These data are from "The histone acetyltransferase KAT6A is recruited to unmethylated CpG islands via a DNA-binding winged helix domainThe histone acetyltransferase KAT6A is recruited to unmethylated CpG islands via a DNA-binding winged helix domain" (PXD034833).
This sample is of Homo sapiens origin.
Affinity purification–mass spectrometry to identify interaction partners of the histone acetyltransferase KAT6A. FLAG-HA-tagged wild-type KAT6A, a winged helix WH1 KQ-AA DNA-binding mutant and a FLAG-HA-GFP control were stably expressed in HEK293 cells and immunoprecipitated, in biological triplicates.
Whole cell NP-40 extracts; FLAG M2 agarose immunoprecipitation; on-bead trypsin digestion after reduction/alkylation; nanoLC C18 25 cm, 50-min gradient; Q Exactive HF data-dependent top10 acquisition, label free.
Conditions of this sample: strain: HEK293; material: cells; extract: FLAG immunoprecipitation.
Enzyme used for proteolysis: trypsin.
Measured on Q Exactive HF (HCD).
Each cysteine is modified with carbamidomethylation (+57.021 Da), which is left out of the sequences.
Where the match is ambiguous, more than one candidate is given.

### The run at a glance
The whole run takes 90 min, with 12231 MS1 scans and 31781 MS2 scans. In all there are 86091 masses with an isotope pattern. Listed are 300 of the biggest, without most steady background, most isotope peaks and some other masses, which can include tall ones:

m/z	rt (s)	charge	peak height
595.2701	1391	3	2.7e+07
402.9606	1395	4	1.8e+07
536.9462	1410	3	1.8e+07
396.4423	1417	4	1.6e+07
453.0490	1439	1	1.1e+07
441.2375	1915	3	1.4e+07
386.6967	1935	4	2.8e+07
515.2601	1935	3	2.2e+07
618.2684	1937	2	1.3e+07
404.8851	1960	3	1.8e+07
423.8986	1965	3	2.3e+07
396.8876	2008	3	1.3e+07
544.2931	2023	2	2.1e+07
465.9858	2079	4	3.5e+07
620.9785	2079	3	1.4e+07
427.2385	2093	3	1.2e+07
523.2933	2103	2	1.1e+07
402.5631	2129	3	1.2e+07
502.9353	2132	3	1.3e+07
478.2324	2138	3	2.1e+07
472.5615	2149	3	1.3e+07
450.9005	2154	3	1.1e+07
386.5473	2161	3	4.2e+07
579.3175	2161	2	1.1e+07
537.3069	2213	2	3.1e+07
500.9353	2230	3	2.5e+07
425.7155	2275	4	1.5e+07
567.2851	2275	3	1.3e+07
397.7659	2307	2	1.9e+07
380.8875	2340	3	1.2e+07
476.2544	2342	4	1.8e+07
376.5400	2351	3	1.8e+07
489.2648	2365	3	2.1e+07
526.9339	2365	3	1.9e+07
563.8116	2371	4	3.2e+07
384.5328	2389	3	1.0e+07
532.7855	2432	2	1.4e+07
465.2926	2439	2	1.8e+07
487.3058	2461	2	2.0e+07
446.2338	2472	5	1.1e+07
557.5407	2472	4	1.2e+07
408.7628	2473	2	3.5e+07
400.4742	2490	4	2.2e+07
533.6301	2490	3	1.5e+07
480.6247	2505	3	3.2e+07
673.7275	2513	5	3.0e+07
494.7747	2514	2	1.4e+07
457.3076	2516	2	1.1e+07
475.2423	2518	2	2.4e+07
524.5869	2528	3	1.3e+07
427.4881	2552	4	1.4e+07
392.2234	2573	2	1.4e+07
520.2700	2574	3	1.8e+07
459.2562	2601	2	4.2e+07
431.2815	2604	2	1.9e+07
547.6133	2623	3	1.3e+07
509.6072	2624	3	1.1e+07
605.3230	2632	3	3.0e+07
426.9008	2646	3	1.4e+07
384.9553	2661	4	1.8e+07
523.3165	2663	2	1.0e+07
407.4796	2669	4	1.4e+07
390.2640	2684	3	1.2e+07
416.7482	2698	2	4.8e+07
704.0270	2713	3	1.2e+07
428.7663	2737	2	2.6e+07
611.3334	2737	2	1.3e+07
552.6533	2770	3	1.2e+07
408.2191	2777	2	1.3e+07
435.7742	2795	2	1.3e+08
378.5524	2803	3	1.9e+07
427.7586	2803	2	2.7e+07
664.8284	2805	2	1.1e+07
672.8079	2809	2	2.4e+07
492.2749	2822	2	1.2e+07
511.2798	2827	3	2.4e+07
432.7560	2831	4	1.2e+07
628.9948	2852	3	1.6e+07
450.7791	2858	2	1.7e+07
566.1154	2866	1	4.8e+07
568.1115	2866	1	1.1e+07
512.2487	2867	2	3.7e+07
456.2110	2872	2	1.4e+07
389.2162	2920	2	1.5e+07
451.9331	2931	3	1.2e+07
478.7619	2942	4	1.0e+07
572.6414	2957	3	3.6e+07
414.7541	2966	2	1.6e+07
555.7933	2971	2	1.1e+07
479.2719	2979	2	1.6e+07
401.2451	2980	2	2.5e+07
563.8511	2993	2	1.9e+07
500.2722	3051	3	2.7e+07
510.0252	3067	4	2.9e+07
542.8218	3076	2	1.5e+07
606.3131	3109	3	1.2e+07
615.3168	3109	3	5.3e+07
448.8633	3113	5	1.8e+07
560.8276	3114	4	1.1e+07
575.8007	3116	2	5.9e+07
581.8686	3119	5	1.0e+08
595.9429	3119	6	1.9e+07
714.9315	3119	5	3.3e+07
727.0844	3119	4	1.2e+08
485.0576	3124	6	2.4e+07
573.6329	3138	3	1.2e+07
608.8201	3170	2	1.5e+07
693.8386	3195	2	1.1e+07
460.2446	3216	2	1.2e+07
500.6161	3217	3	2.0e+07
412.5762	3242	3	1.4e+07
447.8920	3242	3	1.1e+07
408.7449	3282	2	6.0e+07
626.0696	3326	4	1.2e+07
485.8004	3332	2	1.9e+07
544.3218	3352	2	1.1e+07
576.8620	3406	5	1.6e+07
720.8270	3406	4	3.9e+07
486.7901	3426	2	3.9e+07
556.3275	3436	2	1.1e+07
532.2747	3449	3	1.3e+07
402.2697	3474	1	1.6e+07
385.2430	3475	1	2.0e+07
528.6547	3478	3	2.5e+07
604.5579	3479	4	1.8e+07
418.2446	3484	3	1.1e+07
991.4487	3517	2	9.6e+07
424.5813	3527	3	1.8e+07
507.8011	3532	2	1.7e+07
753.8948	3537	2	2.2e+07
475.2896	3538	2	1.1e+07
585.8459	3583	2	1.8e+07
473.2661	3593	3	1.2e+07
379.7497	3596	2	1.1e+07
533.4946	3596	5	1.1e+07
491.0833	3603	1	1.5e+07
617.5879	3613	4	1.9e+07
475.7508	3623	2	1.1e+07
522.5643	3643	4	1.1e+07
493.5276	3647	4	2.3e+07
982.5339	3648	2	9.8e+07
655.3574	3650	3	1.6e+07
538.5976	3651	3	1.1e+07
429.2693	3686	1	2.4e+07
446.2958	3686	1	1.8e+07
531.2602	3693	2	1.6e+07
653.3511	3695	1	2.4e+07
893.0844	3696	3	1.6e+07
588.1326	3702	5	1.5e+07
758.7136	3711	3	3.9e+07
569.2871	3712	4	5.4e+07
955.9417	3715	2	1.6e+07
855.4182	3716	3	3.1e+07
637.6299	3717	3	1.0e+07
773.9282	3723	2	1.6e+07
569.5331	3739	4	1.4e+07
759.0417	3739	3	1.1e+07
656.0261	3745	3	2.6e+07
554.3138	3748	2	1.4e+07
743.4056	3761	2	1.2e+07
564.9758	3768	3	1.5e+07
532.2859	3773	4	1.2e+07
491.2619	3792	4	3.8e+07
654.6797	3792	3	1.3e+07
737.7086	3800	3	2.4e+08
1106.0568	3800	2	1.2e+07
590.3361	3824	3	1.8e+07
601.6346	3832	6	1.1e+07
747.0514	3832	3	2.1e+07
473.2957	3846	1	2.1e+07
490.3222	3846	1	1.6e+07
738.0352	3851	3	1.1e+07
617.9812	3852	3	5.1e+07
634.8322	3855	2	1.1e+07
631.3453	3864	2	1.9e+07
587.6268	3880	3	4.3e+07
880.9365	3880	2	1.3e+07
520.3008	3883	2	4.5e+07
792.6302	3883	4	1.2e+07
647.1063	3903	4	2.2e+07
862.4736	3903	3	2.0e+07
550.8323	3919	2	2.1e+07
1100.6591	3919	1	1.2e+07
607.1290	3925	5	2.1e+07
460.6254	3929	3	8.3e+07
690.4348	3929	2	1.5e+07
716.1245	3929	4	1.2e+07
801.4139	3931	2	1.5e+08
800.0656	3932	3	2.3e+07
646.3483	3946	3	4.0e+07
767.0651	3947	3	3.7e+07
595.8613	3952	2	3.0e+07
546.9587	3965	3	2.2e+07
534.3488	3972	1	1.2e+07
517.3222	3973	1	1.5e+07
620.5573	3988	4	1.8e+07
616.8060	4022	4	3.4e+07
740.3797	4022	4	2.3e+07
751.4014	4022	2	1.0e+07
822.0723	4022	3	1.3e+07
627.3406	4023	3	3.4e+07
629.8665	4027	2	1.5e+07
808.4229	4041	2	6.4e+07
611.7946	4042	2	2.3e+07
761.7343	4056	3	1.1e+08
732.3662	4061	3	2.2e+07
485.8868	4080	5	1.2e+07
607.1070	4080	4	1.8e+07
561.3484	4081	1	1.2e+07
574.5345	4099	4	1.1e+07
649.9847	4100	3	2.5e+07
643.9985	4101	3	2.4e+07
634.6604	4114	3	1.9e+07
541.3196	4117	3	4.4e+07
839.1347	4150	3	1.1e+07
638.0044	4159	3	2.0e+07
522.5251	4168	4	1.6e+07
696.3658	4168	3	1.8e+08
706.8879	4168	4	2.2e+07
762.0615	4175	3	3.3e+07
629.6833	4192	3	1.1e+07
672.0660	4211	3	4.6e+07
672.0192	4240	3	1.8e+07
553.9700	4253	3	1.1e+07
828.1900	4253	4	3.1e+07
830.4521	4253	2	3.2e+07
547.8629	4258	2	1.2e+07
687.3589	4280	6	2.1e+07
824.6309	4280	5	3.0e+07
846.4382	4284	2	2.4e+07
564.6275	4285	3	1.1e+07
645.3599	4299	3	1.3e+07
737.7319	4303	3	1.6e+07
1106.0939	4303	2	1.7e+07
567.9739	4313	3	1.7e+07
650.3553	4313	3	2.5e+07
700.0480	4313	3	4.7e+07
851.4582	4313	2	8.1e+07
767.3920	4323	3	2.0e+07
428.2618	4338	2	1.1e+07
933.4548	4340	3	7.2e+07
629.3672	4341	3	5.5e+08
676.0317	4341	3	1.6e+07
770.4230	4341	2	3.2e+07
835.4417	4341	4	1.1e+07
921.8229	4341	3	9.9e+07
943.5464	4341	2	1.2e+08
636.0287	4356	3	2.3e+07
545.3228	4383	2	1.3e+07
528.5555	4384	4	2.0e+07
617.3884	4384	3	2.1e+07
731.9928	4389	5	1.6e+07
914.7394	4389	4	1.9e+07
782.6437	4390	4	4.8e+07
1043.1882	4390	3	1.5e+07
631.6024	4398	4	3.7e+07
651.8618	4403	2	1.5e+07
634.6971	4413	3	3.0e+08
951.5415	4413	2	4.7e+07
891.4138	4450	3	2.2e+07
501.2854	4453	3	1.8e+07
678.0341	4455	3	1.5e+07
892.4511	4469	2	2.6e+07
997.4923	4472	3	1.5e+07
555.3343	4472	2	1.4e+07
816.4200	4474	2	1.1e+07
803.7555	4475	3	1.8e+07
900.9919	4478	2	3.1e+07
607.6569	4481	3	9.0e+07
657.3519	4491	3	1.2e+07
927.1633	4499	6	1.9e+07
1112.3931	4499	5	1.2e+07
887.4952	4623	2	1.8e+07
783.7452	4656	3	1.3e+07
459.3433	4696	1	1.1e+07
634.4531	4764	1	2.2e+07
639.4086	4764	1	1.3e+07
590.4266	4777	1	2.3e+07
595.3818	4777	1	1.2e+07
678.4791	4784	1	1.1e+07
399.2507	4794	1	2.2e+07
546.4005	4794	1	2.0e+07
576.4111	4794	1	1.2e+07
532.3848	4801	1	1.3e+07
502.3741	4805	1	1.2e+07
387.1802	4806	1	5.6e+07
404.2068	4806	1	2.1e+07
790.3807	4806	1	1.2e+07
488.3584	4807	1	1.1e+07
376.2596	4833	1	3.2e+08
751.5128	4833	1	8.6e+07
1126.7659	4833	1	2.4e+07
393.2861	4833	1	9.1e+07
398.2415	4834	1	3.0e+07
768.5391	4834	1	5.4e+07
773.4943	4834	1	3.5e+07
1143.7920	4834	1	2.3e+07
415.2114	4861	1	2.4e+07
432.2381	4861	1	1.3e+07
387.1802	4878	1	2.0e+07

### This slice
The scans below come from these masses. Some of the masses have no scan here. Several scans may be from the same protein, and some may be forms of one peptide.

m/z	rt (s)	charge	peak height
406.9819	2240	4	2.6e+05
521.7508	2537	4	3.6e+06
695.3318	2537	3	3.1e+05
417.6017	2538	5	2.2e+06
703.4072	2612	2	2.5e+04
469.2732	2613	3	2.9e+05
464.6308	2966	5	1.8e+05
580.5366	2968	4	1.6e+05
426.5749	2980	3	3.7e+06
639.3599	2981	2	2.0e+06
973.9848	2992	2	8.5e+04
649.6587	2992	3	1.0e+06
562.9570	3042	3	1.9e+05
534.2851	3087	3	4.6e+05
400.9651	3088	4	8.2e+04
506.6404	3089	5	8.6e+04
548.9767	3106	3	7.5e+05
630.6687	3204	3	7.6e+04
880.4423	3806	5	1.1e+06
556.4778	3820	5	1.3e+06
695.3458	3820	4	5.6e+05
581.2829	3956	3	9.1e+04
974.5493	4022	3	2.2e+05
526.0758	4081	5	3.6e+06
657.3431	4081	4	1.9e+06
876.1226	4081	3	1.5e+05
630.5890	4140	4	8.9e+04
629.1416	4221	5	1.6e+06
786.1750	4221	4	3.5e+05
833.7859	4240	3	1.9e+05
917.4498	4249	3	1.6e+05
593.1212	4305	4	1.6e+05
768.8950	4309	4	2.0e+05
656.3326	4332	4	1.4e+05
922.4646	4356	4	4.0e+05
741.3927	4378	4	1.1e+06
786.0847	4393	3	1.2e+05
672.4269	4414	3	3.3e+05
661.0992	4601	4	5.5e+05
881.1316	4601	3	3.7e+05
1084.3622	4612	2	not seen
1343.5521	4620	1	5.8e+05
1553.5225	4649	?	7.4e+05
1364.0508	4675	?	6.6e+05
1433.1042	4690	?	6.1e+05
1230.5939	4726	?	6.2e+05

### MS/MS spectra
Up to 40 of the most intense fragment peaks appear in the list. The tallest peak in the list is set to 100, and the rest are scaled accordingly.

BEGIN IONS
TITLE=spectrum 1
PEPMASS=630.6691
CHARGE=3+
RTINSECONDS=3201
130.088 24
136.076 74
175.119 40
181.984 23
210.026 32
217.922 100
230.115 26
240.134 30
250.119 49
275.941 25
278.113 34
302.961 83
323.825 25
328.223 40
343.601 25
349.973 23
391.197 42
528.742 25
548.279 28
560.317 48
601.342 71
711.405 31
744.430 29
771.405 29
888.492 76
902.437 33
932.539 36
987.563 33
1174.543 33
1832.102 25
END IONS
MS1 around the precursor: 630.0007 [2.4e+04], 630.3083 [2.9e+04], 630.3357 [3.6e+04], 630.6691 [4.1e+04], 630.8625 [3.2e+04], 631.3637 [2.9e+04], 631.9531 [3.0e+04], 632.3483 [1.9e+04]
Matched peaks:
  175.12 y(1)
  560.32 y(5)
  744.43 y(7)
  888.49 y(9)
  987.56 y(10)
  771.41 b(7)
  902.44 b(8)
Proposed sequence: SKQQIDAMVGSLAGEAKR via the M+1 peak
Confidence: highly likely
Source protein: Transcription initiation factor TFIID subunit 5 (TAF5, Q15542)

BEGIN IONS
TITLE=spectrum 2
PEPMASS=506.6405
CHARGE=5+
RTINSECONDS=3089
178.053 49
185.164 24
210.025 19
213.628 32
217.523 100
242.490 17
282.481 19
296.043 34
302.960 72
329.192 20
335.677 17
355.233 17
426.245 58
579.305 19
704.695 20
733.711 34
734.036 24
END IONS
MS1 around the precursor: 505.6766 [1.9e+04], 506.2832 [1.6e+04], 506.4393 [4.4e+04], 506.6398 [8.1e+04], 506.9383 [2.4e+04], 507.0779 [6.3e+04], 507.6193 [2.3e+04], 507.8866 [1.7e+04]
Matched peaks:
  329.19 y(3)
  426.25 y(4)
  213.63 y(4)++
Proposed sequence: WLSDEHTGNSDNWREFKPGPR via the M+1 peak
Confidence: about even
Source protein: Terminal uridylyltransferase 7 (TUT7, Q5VYS8), if the peptide is right

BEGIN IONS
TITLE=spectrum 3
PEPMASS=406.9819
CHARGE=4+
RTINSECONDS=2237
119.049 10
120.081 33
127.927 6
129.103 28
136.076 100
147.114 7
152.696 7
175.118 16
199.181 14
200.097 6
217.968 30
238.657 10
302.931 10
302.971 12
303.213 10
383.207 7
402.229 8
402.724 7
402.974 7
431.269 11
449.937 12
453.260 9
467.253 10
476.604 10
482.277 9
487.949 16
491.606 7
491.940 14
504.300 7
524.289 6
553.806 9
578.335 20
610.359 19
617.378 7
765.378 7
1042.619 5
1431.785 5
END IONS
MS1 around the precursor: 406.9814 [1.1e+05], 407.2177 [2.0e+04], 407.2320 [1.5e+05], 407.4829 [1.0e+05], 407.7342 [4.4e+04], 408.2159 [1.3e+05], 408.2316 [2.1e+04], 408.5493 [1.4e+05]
Matched peaks:
  175.12 y(1)
  303.21 y(2)
  431.27 y(3)
  578.34 y(4)
  553.81 y(8)++
  610.36 y(9)++
  449.94 y(10)+++
  487.95 y(11)+++
  402.23 b(6)++
  524.29 b(8)++
  467.25 y(7)-NH3++
  402.72 parent-NH3++++
  120.08 imm(F)
  136.08 imm(Y)
  402.97 parent-NH3++++ isotope
Proposed sequence: YNKLRQPFFQKR
Confidence: almost certain
Source protein: Protein SET (SET, Q01105) (or a close relative)

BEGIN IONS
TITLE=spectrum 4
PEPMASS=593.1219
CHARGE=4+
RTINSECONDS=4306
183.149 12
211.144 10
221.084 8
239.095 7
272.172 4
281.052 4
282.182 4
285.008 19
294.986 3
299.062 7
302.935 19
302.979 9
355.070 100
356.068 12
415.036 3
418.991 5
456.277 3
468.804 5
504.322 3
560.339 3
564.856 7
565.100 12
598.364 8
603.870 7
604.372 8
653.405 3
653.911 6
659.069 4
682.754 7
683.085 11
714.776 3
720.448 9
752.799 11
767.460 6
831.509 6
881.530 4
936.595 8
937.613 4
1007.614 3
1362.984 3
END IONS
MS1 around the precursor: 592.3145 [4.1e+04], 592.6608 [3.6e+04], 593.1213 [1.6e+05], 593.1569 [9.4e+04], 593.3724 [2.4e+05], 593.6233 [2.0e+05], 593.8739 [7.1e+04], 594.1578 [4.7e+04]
Matched peaks:
  272.17 y(2)
  598.36 y(5)
  936.60 y(8)
  468.80 y(8)++
  504.32 y(9)++
  603.87 y(11)++
  653.41 y(12)++
  767.46 y(14)++
  831.51 y(15)++
  659.07 y(18)+++
  682.75 y(19)+++
  720.45 y(20)+++
  752.80 y(21)+++
  211.14 b(2)
  183.15 a(2)
  282.18 internal PLA
  604.37 y(11)++ isotope
  683.09 y(19)+++ isotope
Proposed sequence: LPLATIVKDLVAQAPLKPKTPR
Confidence: almost certain
Source protein: Metastasis-associated protein MTA2 (MTA2, O94776)

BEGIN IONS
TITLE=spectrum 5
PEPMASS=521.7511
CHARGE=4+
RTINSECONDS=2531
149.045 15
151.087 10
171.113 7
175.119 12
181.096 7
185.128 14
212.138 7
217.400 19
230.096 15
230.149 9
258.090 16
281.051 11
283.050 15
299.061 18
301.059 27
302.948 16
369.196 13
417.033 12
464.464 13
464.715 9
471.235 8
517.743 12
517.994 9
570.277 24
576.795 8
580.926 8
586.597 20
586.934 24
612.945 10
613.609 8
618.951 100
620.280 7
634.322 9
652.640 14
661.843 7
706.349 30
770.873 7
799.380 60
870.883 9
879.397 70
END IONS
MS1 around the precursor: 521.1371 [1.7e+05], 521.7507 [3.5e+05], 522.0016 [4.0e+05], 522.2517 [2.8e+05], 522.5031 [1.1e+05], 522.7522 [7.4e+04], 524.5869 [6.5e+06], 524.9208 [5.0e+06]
Matched peaks:
  175.12 y(1)
  369.20 y(5)++
  570.28 y(8)++
  634.32 y(9)++
  706.35 y(11)++
  471.24 y(11)+++
  770.87 y(12)++
  799.38 y(13)++
  879.40 y(14)++
  586.60 y(14)+++
  618.95 y(15)+++
  464.46 y(15)++++
  652.64 y(16)+++
  230.15 b(2)
  870.88 y(14)-NH3++
  212.14 b(2)-H2O
  464.72 b(9)-NH3++
  230.10 internal PC-CO
  258.09 internal PC
  586.93 y(14)+++ isotope
Proposed sequence: KTPCGEGSKTWDRFQMR
Confidence: almost certain
Source protein: Small ribosomal subunit protein uS10 (RPS20, P60866)

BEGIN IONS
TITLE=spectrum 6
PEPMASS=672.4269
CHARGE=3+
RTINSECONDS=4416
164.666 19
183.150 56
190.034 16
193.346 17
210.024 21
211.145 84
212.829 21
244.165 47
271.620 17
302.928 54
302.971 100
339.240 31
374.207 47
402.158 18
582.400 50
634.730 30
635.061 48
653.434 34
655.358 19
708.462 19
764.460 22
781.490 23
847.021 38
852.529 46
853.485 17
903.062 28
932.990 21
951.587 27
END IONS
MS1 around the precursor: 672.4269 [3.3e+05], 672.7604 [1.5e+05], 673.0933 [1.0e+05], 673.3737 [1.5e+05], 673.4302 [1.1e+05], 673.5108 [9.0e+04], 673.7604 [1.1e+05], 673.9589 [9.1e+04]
Compared with scan 4, the neutral mass is about 354.20 Da lighter. Shared peaks include scan 4's b(2). Moved by the same mass, divided by the ion's charge: that scan's y(5) to 244.17 (y(2) here), y(8) to 582.40 (y(5) here), y(21)+++ to 634.73 (y(18)+++ here).
Matched peaks:
  244.17 y(2)
  582.40 y(5)
  653.43 y(6)
  781.49 y(7)
  852.53 y(8)
  903.06 y(17)++
  634.73 y(18)+++
  211.15 b(2)
  708.46 b(7)
  951.59 b(9)
  764.46 y(7)-NH3
  183.15 a(2)
  339.24 internal PLK
  635.06 y(18)+++ isotope
Proposed sequence: LPLATIVKDLVAQAPLKPK
Confidence: highly likely
Source protein: Metastasis-associated protein MTA2 (MTA2, O94776)

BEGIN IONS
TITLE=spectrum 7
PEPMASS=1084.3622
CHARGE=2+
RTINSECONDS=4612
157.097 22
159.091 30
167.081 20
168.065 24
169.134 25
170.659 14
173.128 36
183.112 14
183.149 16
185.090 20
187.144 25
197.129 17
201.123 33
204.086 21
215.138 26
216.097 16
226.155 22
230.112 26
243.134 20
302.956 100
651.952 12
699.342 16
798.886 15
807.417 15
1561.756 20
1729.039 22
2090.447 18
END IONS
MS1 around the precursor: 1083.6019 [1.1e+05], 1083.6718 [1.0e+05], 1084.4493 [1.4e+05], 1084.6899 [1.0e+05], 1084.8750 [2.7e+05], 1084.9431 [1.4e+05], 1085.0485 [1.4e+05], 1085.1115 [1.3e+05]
Matched peaks: -
Proposed sequence: none found

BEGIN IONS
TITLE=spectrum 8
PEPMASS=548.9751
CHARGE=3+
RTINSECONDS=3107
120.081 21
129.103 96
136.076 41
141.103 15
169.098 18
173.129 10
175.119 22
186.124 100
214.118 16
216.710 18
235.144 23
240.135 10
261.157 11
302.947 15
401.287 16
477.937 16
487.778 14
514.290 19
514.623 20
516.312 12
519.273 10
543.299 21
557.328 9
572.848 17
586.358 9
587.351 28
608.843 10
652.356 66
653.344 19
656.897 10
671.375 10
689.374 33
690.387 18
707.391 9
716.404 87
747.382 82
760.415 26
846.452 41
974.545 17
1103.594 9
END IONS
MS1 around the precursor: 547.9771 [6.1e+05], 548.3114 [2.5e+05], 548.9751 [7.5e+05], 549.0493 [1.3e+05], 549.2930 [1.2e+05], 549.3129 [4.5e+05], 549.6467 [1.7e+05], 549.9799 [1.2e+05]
Matched peaks:
  175.12 y(1)
  401.29 y(3)
  516.31 y(4)
  587.35 y(5)
  747.38 y(6)
  846.45 y(7)
  974.55 y(8)
  487.78 y(8)++
  1103.59 y(9)
  608.84 y(10)++
  652.36 y(11)++
  716.40 y(12)++
  477.94 y(12)+++
  214.12 b(2)
  671.38 b(6)
  707.39 y(12)-H2O++
  186.12 a(2)
  543.30 parent-NH3+++
Proposed sequence: NVKSLEKVCADLIR
Confidence: almost certain
Source protein: Small ribosomal subunit protein uS10 (RPS20, P60866)

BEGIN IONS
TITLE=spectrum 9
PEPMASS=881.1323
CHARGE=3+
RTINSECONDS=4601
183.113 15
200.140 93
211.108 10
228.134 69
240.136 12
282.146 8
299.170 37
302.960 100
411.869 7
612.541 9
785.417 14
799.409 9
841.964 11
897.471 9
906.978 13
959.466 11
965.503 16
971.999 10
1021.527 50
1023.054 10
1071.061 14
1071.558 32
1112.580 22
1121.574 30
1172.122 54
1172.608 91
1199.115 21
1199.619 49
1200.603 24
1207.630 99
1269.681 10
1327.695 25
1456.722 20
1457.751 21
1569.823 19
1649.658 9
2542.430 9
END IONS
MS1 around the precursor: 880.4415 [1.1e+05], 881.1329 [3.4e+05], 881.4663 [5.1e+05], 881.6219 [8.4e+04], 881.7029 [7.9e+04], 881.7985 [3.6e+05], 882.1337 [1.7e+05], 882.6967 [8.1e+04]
Matched peaks:
  965.50 y(8)
  1112.58 y(9)
  1199.62 y(10)
  1327.70 y(11)
  1456.72 y(12)
  1569.82 y(13)
  785.42 y(13)++
  841.96 y(14)++
  1021.53 y(17)++
  1071.06 y(18)++
  1121.57 y(19)++
  1172.12 y(20)++
  1207.63 y(21)++
  228.13 b(2)
  299.17 b(3)
  959.47 b(9)
  897.47 y(15)-H2O++
  1199.12 y(21)-NH3++
  211.11 b(2)-NH3
  282.15 b(3)-NH3
  200.14 a(2)
  1071.56 y(18)++ isotope
Proposed sequence: NLATTVTEEILEKSFSEFGKLER
Confidence: almost certain
Source protein: Heterogeneous nuclear ribonucleoprotein R (HNRNPR, O43390)

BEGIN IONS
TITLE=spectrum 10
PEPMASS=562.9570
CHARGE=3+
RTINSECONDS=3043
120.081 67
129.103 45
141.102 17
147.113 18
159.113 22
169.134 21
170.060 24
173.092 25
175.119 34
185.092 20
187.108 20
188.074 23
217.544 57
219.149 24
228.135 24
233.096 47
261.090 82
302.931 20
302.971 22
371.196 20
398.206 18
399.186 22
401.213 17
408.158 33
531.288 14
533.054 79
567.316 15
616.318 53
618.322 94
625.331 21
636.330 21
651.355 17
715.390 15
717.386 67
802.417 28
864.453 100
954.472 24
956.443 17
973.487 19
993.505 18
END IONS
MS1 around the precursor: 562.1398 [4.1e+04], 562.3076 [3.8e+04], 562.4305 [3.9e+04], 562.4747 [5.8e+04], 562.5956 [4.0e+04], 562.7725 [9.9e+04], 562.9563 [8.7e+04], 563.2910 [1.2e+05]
Matched peaks:
  147.11 y(1)
  616.32 y(5)
  715.39 y(6)
  802.42 y(7)
  973.49 y(9)
  636.33 y(12)++
  129.10 y(1)-H2O
  398.21 b(4)-H2O
  399.19 b(4)-NH3
  625.33 b(6)-H2O
  954.47 b(10)-H2O
  120.08 imm(F)
Proposed sequence: QTSVLNAGNSVFNHAK
Confidence: highly likely
Source protein: Highly divergent homeobox (HDX, Q7Z353)

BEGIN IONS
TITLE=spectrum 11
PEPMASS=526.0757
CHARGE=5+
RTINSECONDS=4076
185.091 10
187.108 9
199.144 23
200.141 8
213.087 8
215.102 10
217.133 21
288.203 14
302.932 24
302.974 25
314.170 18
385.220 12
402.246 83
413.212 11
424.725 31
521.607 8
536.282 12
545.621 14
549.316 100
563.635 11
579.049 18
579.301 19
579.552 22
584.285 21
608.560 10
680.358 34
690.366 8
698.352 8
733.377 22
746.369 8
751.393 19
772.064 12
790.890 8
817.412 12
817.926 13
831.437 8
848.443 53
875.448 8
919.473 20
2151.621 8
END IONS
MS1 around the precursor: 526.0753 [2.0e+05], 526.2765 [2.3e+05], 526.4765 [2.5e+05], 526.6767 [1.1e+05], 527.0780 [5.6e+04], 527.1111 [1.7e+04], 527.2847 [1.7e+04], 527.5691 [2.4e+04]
Matched peaks:
  288.20 y(2)
  402.25 y(3)
  549.32 y(4)
  680.36 y(5)
  751.39 y(6)
  848.44 y(7)
  424.73 y(7)++
  919.47 y(8)
  690.37 y(17)+++
  199.14 b(2)
  314.17 b(3)
  385.22 y(3)-NH3
  185.09 internal DP-CO
  187.11 internal VD-CO
  213.09 internal DP
  215.10 internal VD
Proposed sequence: VVDPFSKKDWYDVKAPAMFNIR
Confidence: highly likely
Source protein: Small ribosomal subunit protein eS1 (RPS3A, P61247)

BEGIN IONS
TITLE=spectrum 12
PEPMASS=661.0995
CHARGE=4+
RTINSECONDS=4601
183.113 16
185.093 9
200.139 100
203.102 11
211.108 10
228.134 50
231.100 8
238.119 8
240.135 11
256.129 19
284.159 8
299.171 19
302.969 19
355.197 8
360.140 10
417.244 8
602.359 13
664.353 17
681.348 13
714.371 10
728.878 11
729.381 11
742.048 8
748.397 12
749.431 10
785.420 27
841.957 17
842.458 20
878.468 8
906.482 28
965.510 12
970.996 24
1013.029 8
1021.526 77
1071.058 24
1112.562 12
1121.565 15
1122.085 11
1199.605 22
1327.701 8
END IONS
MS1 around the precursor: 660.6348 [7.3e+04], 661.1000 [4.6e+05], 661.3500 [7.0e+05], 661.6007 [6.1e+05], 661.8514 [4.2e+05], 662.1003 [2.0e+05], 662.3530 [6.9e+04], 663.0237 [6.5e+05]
The same neutral mass as scan 9, at another charge and at about the same time. Shared peaks include scan 9's y(9), y(10), y(11), y(13)++, y(14)++, y(17)++, y(18)++ and y(19)++.
Matched peaks:
  417.24 y(3)
  602.36 y(5)
  749.43 y(6)
  878.47 y(7)
  965.51 y(8)
  1112.56 y(9)
  1199.61 y(10)
  1327.70 y(11)
  664.35 y(11)++
  728.88 y(12)++
  785.42 y(13)++
  841.96 y(14)++
  906.48 y(15)++
  971.00 y(16)++
  1021.53 y(17)++
  681.35 y(17)+++
  1071.06 y(18)++
  714.37 y(18)+++
  1121.57 y(19)++
  228.13 b(2)
  299.17 b(3)
  1013.03 y(17)-NH3++
  211.11 b(2)-NH3
  200.14 a(2)
  185.09 internal TT-H2O
  203.10 internal TT
  360.14 internal TEE
  729.38 y(12)++ isotope
  842.46 y(14)++ isotope
Proposed sequence: NLATTVTEEILEKSFSEFGKLER
Confidence: almost certain
Source protein: Heterogeneous nuclear ribonucleoprotein R (HNRNPR, O43390)

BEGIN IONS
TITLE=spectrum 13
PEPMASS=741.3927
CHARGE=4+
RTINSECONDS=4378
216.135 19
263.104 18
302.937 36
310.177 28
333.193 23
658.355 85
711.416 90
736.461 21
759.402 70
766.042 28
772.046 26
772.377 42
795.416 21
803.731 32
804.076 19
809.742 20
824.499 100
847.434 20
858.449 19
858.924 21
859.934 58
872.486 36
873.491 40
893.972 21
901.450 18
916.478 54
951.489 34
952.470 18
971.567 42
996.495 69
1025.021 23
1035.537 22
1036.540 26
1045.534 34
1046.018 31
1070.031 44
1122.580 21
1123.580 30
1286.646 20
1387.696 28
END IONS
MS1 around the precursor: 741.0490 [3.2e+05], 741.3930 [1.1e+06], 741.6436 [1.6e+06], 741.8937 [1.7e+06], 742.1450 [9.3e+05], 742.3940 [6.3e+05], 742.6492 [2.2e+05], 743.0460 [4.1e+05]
Matched peaks:
  310.18 y(2)
  736.46 y(6)
  795.42 y(13)++
  859.93 y(14)++
  916.48 y(15)++
  996.50 y(16)++
  1070.03 y(17)++
  711.42 b(6)
  824.50 b(7)
  971.57 b(8)
  951.49 b(15)++
  772.05 b(19)+++
  809.74 b(20)+++
  847.43 b(21)+++
  772.38 b(19)+++ isotope
Proposed sequence: VNLRDLIFCLENERETSHSLLLYK
Confidence: almost certain
Source protein: Transcription initiation factor TFIID subunit 4 (TAF4, O00268)
Looks chimeric with: ATFDAISKTYSYLTPDLWK/3 at m/z 740.71, with y(2) 333.19, y(5) 658.36, y(6) 759.40, y(7) 872.49, y(9) 1122.58

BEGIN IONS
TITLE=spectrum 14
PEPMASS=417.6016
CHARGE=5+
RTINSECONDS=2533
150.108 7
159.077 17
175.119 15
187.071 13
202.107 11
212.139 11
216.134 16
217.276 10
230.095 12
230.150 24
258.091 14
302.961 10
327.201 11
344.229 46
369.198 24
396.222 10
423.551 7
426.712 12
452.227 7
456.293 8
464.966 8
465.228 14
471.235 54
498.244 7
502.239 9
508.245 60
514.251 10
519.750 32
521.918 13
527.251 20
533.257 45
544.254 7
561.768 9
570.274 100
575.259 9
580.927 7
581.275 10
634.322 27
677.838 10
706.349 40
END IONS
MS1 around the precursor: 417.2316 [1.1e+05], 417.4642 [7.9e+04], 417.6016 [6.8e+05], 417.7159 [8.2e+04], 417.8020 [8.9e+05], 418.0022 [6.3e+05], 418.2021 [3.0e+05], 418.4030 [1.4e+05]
Same neutral mass as scan 5, at another charge and at about the same time. The peaks in common include that scan's b(2), y(1), y(5)++, y(8)++, y(9)++, y(11)++ and y(11)+++.
Matched peaks:
  175.12 y(1)
  369.20 y(5)++
  426.71 y(6)++
  519.75 y(7)++
  570.27 y(8)++
  634.32 y(9)++
  677.84 y(10)++
  452.23 y(10)+++
  706.35 y(11)++
  471.24 y(11)+++
  514.25 y(12)+++
  533.26 y(13)+++
  230.15 b(2)
  327.20 b(3)
  544.25 b(5)
  212.14 b(2)-H2O
  159.08 internal GE-CO
  187.07 internal GE
  216.13 internal SK
  230.10 internal PC-CO
  258.09 internal PC
Proposed sequence: KTPCGEGSKTWDRFQMR
Confidence: almost certain
Source protein: Small ribosomal subunit protein uS10 (RPS20, P60866)

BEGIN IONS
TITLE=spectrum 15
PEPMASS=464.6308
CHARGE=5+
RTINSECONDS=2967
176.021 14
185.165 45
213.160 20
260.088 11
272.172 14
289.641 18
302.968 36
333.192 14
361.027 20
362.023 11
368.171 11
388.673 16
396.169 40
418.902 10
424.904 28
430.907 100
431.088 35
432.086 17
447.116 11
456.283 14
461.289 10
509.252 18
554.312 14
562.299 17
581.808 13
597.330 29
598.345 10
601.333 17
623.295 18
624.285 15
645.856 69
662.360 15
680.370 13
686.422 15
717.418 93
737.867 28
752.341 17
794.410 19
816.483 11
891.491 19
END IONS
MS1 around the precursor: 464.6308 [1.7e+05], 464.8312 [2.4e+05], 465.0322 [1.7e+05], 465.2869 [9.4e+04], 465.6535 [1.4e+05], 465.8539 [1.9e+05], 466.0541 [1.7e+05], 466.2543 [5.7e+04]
Matched peaks:
  333.19 y(2)
  461.29 y(3)
  891.49 y(7)
  597.33 y(10)++
  645.86 y(11)++
  430.91 y(11)+++
  396.17 b(3)-H2O
  509.25 b(4)-H2O
  623.30 b(5)-H2O
  752.34 b(6)-H2O
  260.09 internal SGD
Proposed sequence: EFHLNESGDPSSKSTEIKWK
Confidence: highly likely
Source protein: Protein SET (SET, Q01105)

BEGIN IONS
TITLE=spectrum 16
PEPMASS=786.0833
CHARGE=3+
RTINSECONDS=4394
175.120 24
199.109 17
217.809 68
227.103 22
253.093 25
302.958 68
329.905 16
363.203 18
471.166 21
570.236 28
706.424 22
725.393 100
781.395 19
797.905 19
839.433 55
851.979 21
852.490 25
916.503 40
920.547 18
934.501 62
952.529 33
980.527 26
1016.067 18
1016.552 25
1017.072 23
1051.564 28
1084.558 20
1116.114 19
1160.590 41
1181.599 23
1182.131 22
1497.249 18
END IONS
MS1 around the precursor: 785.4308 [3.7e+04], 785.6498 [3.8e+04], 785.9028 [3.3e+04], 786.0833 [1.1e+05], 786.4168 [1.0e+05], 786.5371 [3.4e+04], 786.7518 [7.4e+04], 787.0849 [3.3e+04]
Matched peaks:
  175.12 y(1)
  725.39 y(6)
  363.20 y(6)++
  839.43 y(7)
  952.53 y(8)
  934.50 b(8)
  1160.59 b(10)
  916.50 b(8)-H2O
Proposed sequence: TRLFSTLDPELMLNPENLPR
Confidence: highly likely
Source protein: Golgin subfamily A member 3 (GOLGA3, Q08378)

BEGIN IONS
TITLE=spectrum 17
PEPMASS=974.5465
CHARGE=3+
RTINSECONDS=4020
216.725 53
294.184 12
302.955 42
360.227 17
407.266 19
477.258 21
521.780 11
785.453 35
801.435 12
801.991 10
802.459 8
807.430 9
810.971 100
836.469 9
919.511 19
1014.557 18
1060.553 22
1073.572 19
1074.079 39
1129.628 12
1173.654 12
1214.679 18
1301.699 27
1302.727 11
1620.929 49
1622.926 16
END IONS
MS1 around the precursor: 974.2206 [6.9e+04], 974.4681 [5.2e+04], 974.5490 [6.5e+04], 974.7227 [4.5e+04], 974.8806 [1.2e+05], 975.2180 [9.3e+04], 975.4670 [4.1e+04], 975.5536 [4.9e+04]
Matched peaks:
  360.23 y(4)
  294.18 y(6)++
  785.45 y(8)
  1014.56 y(10)
  1214.68 y(12)
  1620.93 y(16)
  810.97 y(16)++
  801.44 b(9)
  1060.55 b(12)
  1173.65 b(13)
  1301.70 b(14)
  802.46 y(16)-NH3++
  521.78 b(12)-H2O++
  407.27 internal PPVL
Proposed sequence: TAGKTAATVTSALQPPVLSLTQPTQVGVGK
Confidence: highly likely
Source protein: Transcription initiation factor TFIID subunit 4 (TAF4, O00268)

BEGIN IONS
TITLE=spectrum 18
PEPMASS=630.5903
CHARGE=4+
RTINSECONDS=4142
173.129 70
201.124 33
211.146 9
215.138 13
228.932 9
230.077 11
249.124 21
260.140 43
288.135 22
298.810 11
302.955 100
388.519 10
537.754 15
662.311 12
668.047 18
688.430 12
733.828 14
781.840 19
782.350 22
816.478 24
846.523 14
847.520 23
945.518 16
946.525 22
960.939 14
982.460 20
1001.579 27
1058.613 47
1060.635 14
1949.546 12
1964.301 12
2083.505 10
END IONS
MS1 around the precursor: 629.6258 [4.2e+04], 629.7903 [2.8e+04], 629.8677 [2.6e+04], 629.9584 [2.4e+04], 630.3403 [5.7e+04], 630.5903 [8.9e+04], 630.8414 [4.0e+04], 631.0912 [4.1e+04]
Matched peaks: -
Proposed sequence: unknown

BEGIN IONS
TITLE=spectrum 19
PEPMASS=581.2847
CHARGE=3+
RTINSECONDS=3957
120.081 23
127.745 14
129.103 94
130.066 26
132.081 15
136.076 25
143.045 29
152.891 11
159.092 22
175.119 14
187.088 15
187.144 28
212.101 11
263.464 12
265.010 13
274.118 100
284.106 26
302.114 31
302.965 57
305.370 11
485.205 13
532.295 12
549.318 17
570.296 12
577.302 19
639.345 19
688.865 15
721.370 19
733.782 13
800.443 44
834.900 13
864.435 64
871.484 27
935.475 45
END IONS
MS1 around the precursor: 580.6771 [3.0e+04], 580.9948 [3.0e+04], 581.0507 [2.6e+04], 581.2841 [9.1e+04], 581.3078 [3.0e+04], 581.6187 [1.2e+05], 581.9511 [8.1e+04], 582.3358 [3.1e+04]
Matched peaks:
  175.12 y(1)
  549.32 y(4)
  864.44 y(7)
  935.48 y(8)
  532.30 y(9)++
  639.35 y(11)++
  302.11 b(2)
  800.44 y(7)-CH4SO
  871.48 y(8)-CH4SO
  284.11 b(2)-H2O
  274.12 a(2)
  120.08 imm(F)
  136.08 imm(Y)
  159.09 imm(W)
Proposed sequence: DWYDVKAPAM(+15.99)FNIR
Confidence: almost certain
Source protein: Small ribosomal subunit protein eS1 (RPS3A, P61247)

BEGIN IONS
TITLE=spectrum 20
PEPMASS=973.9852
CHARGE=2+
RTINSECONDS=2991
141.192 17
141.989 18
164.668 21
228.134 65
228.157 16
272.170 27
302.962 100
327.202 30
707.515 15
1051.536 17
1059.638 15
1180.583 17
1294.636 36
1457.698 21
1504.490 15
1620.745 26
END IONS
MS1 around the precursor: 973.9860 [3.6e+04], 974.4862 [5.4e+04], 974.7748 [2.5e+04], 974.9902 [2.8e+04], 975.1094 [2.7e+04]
Matched peaks:
  272.17 y(2)
  1180.58 y(10)
  1294.64 y(11)
  1457.70 y(12)
  1620.75 y(13)
  228.13 b(2)
  327.20 b(3)
Proposed sequence: INVYYNESSSQKYVPR
Confidence: highly likely
Source protein: Tubulin beta-6 chain (TUBB6, Q9BUF5)

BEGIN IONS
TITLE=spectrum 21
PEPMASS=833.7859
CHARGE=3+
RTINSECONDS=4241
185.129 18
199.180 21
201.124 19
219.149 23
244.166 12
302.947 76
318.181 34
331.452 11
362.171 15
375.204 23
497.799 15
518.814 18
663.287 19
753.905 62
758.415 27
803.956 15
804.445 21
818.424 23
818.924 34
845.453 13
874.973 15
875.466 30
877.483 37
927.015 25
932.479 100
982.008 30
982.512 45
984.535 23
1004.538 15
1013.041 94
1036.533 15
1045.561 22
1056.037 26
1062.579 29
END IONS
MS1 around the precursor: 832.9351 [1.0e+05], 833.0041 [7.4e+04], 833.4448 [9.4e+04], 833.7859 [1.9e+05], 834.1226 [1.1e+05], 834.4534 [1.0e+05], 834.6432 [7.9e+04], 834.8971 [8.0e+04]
Matched peaks: -
Proposed sequence: no reliable match

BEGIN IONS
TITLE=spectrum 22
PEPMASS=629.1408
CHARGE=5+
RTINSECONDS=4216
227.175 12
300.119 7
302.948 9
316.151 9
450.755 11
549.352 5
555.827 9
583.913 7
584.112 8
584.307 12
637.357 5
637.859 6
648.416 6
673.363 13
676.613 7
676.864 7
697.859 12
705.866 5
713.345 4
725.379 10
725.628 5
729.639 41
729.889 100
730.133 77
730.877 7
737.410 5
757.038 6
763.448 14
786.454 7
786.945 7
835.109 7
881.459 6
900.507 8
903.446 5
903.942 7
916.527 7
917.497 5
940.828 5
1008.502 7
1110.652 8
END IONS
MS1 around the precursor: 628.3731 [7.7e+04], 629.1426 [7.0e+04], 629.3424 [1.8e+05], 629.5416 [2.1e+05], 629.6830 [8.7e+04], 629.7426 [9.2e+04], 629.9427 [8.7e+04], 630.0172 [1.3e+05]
Matched peaks:
  549.35 y(4)
  648.42 y(5)
  763.45 y(6)
  900.51 y(7)
  450.76 y(7)++
  1110.65 y(9)
  555.83 y(9)++
  637.36 y(10)++
  737.41 y(12)++
  881.46 y(14)++
  835.11 y(21)+++
  227.18 b(2)
  637.86 y(10)++ isotope
Proposed sequence: LIPDSIGKDIEKACQSIYPLHDVFVRK
Confidence: highly likely
Source protein: Small ribosomal subunit protein eS1 (RPS3A, P61247)

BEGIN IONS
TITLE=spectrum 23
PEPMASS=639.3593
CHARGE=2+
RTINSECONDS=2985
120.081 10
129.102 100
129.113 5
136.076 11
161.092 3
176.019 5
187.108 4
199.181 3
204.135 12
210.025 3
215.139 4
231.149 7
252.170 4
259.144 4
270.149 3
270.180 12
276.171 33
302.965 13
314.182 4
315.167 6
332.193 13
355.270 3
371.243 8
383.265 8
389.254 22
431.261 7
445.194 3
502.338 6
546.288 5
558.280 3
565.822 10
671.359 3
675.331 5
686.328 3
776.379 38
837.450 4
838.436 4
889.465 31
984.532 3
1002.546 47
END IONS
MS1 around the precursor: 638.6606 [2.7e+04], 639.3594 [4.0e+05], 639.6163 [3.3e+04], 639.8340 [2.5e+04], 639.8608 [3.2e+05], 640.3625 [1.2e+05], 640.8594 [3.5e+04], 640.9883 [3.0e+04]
Matched peaks:
  204.14 y(2)
  332.19 y(3)
  431.26 y(4)
  546.29 y(5)
  675.33 y(6)
  776.38 y(7)
  889.47 y(8)
  1002.55 y(9)
  565.82 y(10)++
  276.17 b(2)
  389.25 b(3)
  502.34 b(4)
  129.10 y(1)-H2O
  187.11 y(2)-NH3
  314.18 y(3)-H2O
  315.17 y(3)-NH3
  984.53 y(9)-H2O
  259.14 b(2)-NH3
  371.24 b(3)-H2O
  215.14 internal IT
  355.27 internal KLI
  445.19 internal TEDV
  120.08 imm(F)
Proposed sequence: FKLITEDVQGK
Confidence: almost certain
Source protein: Small ribosomal subunit protein eS1 (RPS3A, P61247)

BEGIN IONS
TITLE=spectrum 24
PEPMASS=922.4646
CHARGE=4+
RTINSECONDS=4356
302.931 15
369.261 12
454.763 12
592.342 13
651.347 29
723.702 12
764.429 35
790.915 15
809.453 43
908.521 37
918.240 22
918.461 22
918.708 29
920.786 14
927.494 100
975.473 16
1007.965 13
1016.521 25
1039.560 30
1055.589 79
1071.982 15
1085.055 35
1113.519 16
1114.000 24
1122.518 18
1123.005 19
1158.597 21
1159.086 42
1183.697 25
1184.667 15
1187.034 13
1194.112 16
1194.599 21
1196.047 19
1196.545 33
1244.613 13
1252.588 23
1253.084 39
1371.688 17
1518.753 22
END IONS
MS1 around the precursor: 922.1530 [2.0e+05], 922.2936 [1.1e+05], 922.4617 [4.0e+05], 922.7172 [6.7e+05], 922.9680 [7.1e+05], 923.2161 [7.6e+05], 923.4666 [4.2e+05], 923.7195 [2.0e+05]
Matched peaks:
  651.35 y(5)
  764.43 y(6)
  927.49 y(7)
  1055.59 y(8)
  1183.70 y(9)
  592.34 y(9)++
  1016.52 y(16)++
  1085.06 y(17)++
  723.70 y(17)+++
  1158.60 y(18)++
  1194.11 y(19)++
  1244.61 y(20)++
  369.26 b(3)
  809.45 b(7)
  908.52 b(8)
  454.76 b(8)++
  1039.56 b(9)
  1371.69 b(12)
  1518.75 b(13)
  1071.98 b(18)++
  1122.52 b(19)++
  1196.05 b(20)++
  1252.59 b(21)++
  920.79 b(23)+++
  1113.52 b(19)-H2O++
  1114.00 b(19)-NH3++
  1187.03 b(20)-H2O++
  1196.55 b(20)++ isotope
  1253.08 b(21)++ isotope
Proposed sequence: LVRPEVDVMCTAFHDNEETFLKKYLYEIAR
Confidence: almost certain
Source protein: Albumin (ALB, P02768)

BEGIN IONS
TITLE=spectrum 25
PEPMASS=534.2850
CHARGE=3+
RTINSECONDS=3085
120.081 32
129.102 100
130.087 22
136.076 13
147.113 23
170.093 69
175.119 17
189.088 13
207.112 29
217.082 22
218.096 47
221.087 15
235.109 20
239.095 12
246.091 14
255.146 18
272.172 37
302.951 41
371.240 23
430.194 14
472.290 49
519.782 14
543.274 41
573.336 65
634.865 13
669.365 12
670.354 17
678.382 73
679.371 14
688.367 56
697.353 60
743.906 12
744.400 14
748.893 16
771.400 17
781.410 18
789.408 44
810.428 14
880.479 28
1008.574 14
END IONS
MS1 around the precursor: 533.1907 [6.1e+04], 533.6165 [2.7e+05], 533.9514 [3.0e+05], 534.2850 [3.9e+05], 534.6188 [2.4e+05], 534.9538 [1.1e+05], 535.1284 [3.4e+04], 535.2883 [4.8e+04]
Matched peaks:
  147.11 y(1)
  781.41 y(6)
  880.48 y(7)
  1008.57 y(8)
  634.87 y(10)++
  678.38 y(11)++
  743.91 y(12)++
  246.09 b(2)
  129.10 y(1)-H2O
  130.09 y(1)-NH3
  218.10 a(2)
  120.08 imm(F)
  136.08 imm(Y)
Proposed sequence: NMSFLKVDKEYVK
Confidence: almost certain
Source protein: Sphingosine-1-phosphate lyase 1 (SGPL1, O95470)

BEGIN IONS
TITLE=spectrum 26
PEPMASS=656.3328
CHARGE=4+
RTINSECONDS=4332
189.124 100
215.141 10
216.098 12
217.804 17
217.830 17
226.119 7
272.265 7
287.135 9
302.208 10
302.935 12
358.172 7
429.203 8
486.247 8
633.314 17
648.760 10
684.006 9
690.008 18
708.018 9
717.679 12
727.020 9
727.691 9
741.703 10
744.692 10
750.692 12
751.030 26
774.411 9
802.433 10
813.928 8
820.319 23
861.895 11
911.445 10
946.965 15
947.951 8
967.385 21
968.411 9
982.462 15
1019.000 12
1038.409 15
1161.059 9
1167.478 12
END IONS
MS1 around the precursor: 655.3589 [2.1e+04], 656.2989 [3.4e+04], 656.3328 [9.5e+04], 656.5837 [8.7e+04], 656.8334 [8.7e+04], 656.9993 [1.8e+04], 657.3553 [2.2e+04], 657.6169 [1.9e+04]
Matched peaks:
  189.12 y(2)
  302.21 y(3)
  774.41 y(22)+++
  820.32 b(7)
  967.39 b(8)
  1038.41 b(9)
  1167.48 b(10)
  648.76 b(11)++
  861.90 b(15)++
  911.45 b(16)++
  946.97 b(17)++
  982.46 b(18)++
  727.02 b(20)+++
  750.69 b(21)+++
  1161.06 b(22)++
  216.10 internal SQ
  287.14 internal ASQ
  358.17 internal AASQ
  751.03 b(21)+++ isotope
Proposed sequence: ADDKETCFAEEGKKLVAASQAALGL
Confidence: almost certain
Source protein: Albumin (ALB, P02768)

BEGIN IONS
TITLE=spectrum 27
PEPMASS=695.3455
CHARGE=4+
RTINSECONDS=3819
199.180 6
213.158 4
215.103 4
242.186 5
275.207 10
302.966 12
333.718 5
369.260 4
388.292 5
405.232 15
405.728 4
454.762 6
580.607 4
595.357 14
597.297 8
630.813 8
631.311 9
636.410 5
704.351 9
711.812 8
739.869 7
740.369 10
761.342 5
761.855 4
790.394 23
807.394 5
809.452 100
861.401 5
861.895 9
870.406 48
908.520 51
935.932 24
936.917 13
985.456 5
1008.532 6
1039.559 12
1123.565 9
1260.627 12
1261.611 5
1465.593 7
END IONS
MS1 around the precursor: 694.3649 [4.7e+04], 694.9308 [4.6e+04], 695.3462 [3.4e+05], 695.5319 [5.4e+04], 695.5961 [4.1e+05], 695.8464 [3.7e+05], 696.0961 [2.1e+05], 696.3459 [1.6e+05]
Against scan 24, this peptide measures about 908.48 Da lighter. Recurring here: scan 24's b(3), b(7), b(8), b(8)++ and b(9). Moved by the same mass, divided by the ion's charge: scan 24's y(17)++ to 630.81 (y(10)++ here), y(18)++ to 704.35 (y(11)++ here), y(19)++ to 739.87 (y(12)++ here), y(20)++ to 790.39 (y(13)++ here).
Matched peaks:
  275.21 y(2)
  388.29 y(3)
  636.41 y(5)
  1008.53 y(8)
  1123.57 y(9)
  1260.63 y(10)
  630.81 y(10)++
  704.35 y(11)++
  739.87 y(12)++
  790.39 y(13)++
  870.41 y(14)++
  580.61 y(14)+++
  935.93 y(15)++
  985.46 y(16)++
  213.16 b(2)
  369.26 b(3)
  595.36 b(5)
  809.45 b(7)
  405.23 b(7)++
  908.52 b(8)
  454.76 b(8)++
  1039.56 b(9)
  861.40 y(14)-H2O++
  861.90 y(14)-NH3++
  215.10 internal VD
  242.19 internal LK
  631.31 y(10)++ isotope
  740.37 y(12)++ isotope
Proposed sequence: LVRPEVDVMCTAFHDNEETFLKK
Confidence: almost certain
Source protein: Albumin (ALB, P02768)

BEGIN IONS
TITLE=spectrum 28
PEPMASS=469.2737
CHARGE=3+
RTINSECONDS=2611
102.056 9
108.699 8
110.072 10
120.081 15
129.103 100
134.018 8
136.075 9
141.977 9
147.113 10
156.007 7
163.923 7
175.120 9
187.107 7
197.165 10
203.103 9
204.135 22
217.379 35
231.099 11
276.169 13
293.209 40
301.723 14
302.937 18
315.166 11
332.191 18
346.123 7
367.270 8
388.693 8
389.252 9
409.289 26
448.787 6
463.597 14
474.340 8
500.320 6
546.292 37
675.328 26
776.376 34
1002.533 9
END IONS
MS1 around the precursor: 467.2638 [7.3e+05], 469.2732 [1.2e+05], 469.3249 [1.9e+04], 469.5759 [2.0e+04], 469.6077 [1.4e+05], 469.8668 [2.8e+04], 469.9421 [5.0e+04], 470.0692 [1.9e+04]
Compared with scan 23, the neutral mass is about 128.10 Da heavier. Shared peaks include that scan's y(2), y(3), y(5), y(6), y(7) and y(9).
Matched peaks:
  147.11 y(1)
  204.14 y(2)
  332.19 y(3)
  546.29 y(5)
  675.33 y(6)
  776.38 y(7)
  388.69 y(7)++
  1002.53 y(9)
  276.17 b(2)
  129.10 y(1)-H2O
  187.11 y(2)-NH3
  315.17 y(3)-NH3
  500.32 b(4)-NH3
  463.60 parent-NH3+++
  346.12 internal TED
  389.25 internal FKL
  102.06 imm(E)
  120.08 imm(F)
Proposed sequence: KFKLITEDVQGK
Confidence: almost certain
Source protein: Small ribosomal subunit protein eS1 (RPS3A, P61247)

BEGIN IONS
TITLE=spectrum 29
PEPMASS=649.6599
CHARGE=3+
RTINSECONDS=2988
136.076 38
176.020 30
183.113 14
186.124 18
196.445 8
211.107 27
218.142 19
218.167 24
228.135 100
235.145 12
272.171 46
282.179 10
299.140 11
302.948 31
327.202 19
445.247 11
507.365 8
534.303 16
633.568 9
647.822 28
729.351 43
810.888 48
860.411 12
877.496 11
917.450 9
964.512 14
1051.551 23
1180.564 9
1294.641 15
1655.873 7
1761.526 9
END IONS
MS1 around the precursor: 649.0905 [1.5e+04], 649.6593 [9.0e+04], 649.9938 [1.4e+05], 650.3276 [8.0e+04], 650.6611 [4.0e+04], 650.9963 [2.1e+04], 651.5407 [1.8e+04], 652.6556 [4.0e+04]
Same neutral mass as scan 20, in a different charge state and at about the same time. Shared peaks include scan 20's b(2), b(3), y(2) and y(11).
Matched peaks:
  272.17 y(2)
  186.12 y(3)++
  534.30 y(4)
  877.50 y(7)
  964.51 y(8)
  1051.55 y(9)
  1294.64 y(11)
  647.82 y(11)++
  729.35 y(12)++
  810.89 y(13)++
  860.41 y(14)++
  917.45 y(15)++
  228.14 b(2)
  327.20 b(3)
  211.11 b(2)-NH3
  136.08 imm(Y)
Proposed sequence: INVYYNESSSQKYVPR
Confidence: almost certain
Source protein: Tubulin beta-6 chain (TUBB6, Q9BUF5)

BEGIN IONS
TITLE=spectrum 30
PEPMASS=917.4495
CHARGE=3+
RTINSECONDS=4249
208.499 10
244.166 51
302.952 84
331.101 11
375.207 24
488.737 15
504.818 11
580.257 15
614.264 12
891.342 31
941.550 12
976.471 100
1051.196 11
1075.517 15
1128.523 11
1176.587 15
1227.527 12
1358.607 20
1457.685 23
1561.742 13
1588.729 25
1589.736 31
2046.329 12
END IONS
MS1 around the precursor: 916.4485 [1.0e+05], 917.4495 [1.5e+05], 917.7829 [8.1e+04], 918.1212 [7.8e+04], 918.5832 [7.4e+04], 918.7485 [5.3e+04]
Matched peaks:
  580.26 y(5)
  976.47 y(8)
  488.74 y(8)++
  1075.52 y(9)
  1176.59 y(10)
Proposed sequence: LSQNQNNYQISGNLTVPWITGCSR
Confidence: about even
Source protein: Highly divergent homeobox (HDX, Q7Z353), if the peptide is right

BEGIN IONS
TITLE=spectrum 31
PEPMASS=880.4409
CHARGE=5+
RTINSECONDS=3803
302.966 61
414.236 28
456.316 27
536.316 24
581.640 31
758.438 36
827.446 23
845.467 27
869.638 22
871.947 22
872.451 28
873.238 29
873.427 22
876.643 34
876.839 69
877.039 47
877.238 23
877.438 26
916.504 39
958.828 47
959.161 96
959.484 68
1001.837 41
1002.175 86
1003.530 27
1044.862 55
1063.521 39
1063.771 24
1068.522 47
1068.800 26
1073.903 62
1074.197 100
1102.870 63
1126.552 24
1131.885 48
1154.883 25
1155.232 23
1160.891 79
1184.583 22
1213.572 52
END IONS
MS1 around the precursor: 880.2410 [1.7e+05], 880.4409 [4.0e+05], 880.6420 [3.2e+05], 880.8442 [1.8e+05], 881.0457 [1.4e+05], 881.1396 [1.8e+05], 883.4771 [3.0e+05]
Matched peaks: -
Proposed sequence: none found

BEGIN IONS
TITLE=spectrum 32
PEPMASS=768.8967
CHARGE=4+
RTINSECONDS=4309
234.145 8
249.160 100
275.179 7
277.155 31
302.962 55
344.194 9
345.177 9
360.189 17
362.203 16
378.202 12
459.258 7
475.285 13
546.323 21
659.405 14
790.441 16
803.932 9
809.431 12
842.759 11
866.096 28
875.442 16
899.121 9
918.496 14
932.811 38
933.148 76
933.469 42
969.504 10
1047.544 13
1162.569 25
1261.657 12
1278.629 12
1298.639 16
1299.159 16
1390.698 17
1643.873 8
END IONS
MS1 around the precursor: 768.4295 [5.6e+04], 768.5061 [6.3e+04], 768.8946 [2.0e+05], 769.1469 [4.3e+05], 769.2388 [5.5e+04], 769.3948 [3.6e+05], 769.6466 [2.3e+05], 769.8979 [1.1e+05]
Matched peaks:
  234.15 y(2)
  362.20 y(3)
  475.29 y(4)
  546.32 y(5)
  659.41 y(6)
  790.44 y(7)
  918.50 y(8)
  1047.54 y(9)
  1162.57 y(10)
  1261.66 y(11)
  1390.70 y(12)
  1298.64 y(23)++
  866.10 y(23)+++
  899.12 y(24)+++
  932.81 y(25)+++
  277.16 b(2)
  378.20 b(3)
  344.19 y(3)-H2O
  345.18 y(3)-NH3
  360.19 b(3)-H2O
  459.26 b(4)-H2O
  249.16 a(2)
  933.15 y(25)+++ isotope
Proposed sequence: YLTVATVFRGPMSMKEVDEQMLAIQSK
Confidence: almost certain
Source protein: Tubulin beta-6 chain (TUBB6, Q9BUF5)

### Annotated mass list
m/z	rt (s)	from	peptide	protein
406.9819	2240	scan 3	YNKLRQPFFQKR	SET (or a close relative)
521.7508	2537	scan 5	KTPCGEGSKTWDRFQMR	RPS20
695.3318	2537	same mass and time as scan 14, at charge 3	KTPCGEGSKTWDRFQMR	RPS20
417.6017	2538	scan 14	KTPCGEGSKTWDRFQMR	RPS20
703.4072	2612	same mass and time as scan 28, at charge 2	KFKLITEDVQGK	RPS3A
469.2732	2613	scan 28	KFKLITEDVQGK	RPS3A
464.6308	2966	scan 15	EFHLNESGDPSSKSTEIKWK	SET
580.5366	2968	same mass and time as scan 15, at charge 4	EFHLNESGDPSSKSTEIKWK	SET
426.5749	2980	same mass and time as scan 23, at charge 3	FKLITEDVQGK	RPS3A
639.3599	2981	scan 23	FKLITEDVQGK	RPS3A
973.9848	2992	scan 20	INVYYNESSSQKYVPR	TUBB6
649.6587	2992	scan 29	INVYYNESSSQKYVPR	TUBB6
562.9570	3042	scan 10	QTSVLNAGNSVFNHAK	HDX
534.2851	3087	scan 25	NMSFLKVDKEYVK	SGPL1
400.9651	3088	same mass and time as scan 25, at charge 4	NMSFLKVDKEYVK	SGPL1
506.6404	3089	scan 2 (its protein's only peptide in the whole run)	WLSDEHTGNSDNWREFKPGPR via the M+1 peak (uncertain)	TUT7, if the peptide is right (rests on one peptide)
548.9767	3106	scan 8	NVKSLEKVCADLIR	RPS20
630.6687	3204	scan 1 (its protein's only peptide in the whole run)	SKQQIDAMVGSLAGEAKR via the M+1 peak	TAF5 (rests on one peptide)
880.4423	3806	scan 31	unknown	-
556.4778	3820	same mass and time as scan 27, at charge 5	LVRPEVDVMCTAFHDNEETFLKK	ALB
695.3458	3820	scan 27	LVRPEVDVMCTAFHDNEETFLKK	ALB
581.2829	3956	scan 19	DWYDVKAPAM(+15.99)FNIR	RPS3A
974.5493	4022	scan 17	TAGKTAATVTSALQPPVLSLTQPTQVGVGK	TAF4
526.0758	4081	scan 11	VVDPFSKKDWYDVKAPAMFNIR	RPS3A
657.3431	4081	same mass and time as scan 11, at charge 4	VVDPFSKKDWYDVKAPAMFNIR	RPS3A
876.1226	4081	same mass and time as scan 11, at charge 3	VVDPFSKKDWYDVKAPAMFNIR	RPS3A
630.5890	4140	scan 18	unknown	-
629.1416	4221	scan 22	LIPDSIGKDIEKACQSIYPLHDVFVRK	RPS3A
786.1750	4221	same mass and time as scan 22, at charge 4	LIPDSIGKDIEKACQSIYPLHDVFVRK	RPS3A
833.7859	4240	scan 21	unknown	-
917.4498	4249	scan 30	LSQNQNNYQISGNLTVPWITGCSR (uncertain)	HDX, if the peptide is right
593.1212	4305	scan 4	LPLATIVKDLVAQAPLKPKTPR	MTA2
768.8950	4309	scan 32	YLTVATVFRGPMSMKEVDEQMLAIQSK	TUBB6
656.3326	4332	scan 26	ADDKETCFAEEGKKLVAASQAALGL	ALB
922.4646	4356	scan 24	LVRPEVDVMCTAFHDNEETFLKKYLYEIAR	ALB
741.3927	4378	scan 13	VNLRDLIFCLENERETSHSLLLYK	TAF4
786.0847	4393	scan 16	TRLFSTLDPELMLNPENLPR	GOLGA3
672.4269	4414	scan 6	LPLATIVKDLVAQAPLKPK	MTA2
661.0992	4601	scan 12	NLATTVTEEILEKSFSEFGKLER	HNRNPR
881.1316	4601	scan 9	NLATTVTEEILEKSFSEFGKLER	HNRNPR
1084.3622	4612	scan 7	unknown	-
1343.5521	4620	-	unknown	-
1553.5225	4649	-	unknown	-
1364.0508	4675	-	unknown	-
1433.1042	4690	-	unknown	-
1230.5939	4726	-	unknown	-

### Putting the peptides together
- Scans 3 and 15: 2 peptides of Protein SET (SET, Q01105). These scans cover residues 73-84 and 155-174 of its 290 residues. 1 of the peptides could also come from a close relative.
- Scans 4 and 6: 2 peptides of Metastasis-associated protein MTA2 (MTA2, O94776). These scans cover residues 515-536 of its 668 residues.
- Scans 5, 8 and 14: 2 peptides of Small ribosomal subunit protein uS10 (RPS20, P60866). These scans cover residues 28-41 and 67-83 of its 119 residues.
- Scans 11, 19, 22, 23 and 28: 5 peptides of Small ribosomal subunit protein eS1 (RPS3A, P61247). These scans cover residues 21-42, 83-94 and 188-214 of its 264 residues.
- Scans 13 and 17: 2 peptides of Transcription initiation factor TFIID subunit 4 (TAF4, O00268). These scans cover residues 705-734 and 1058-1081 of its 1085 residues.
- Scans 20, 29 and 32: 2 peptides of Tubulin beta-6 chain (TUBB6, Q9BUF5). These scans cover residues 47-62 and 310-336 of its 446 residues.
- Scans 24, 26 and 27: 3 peptides of Albumin (ALB, P02768). These scans cover residues 139-168 and 585-609 of its 609 residues.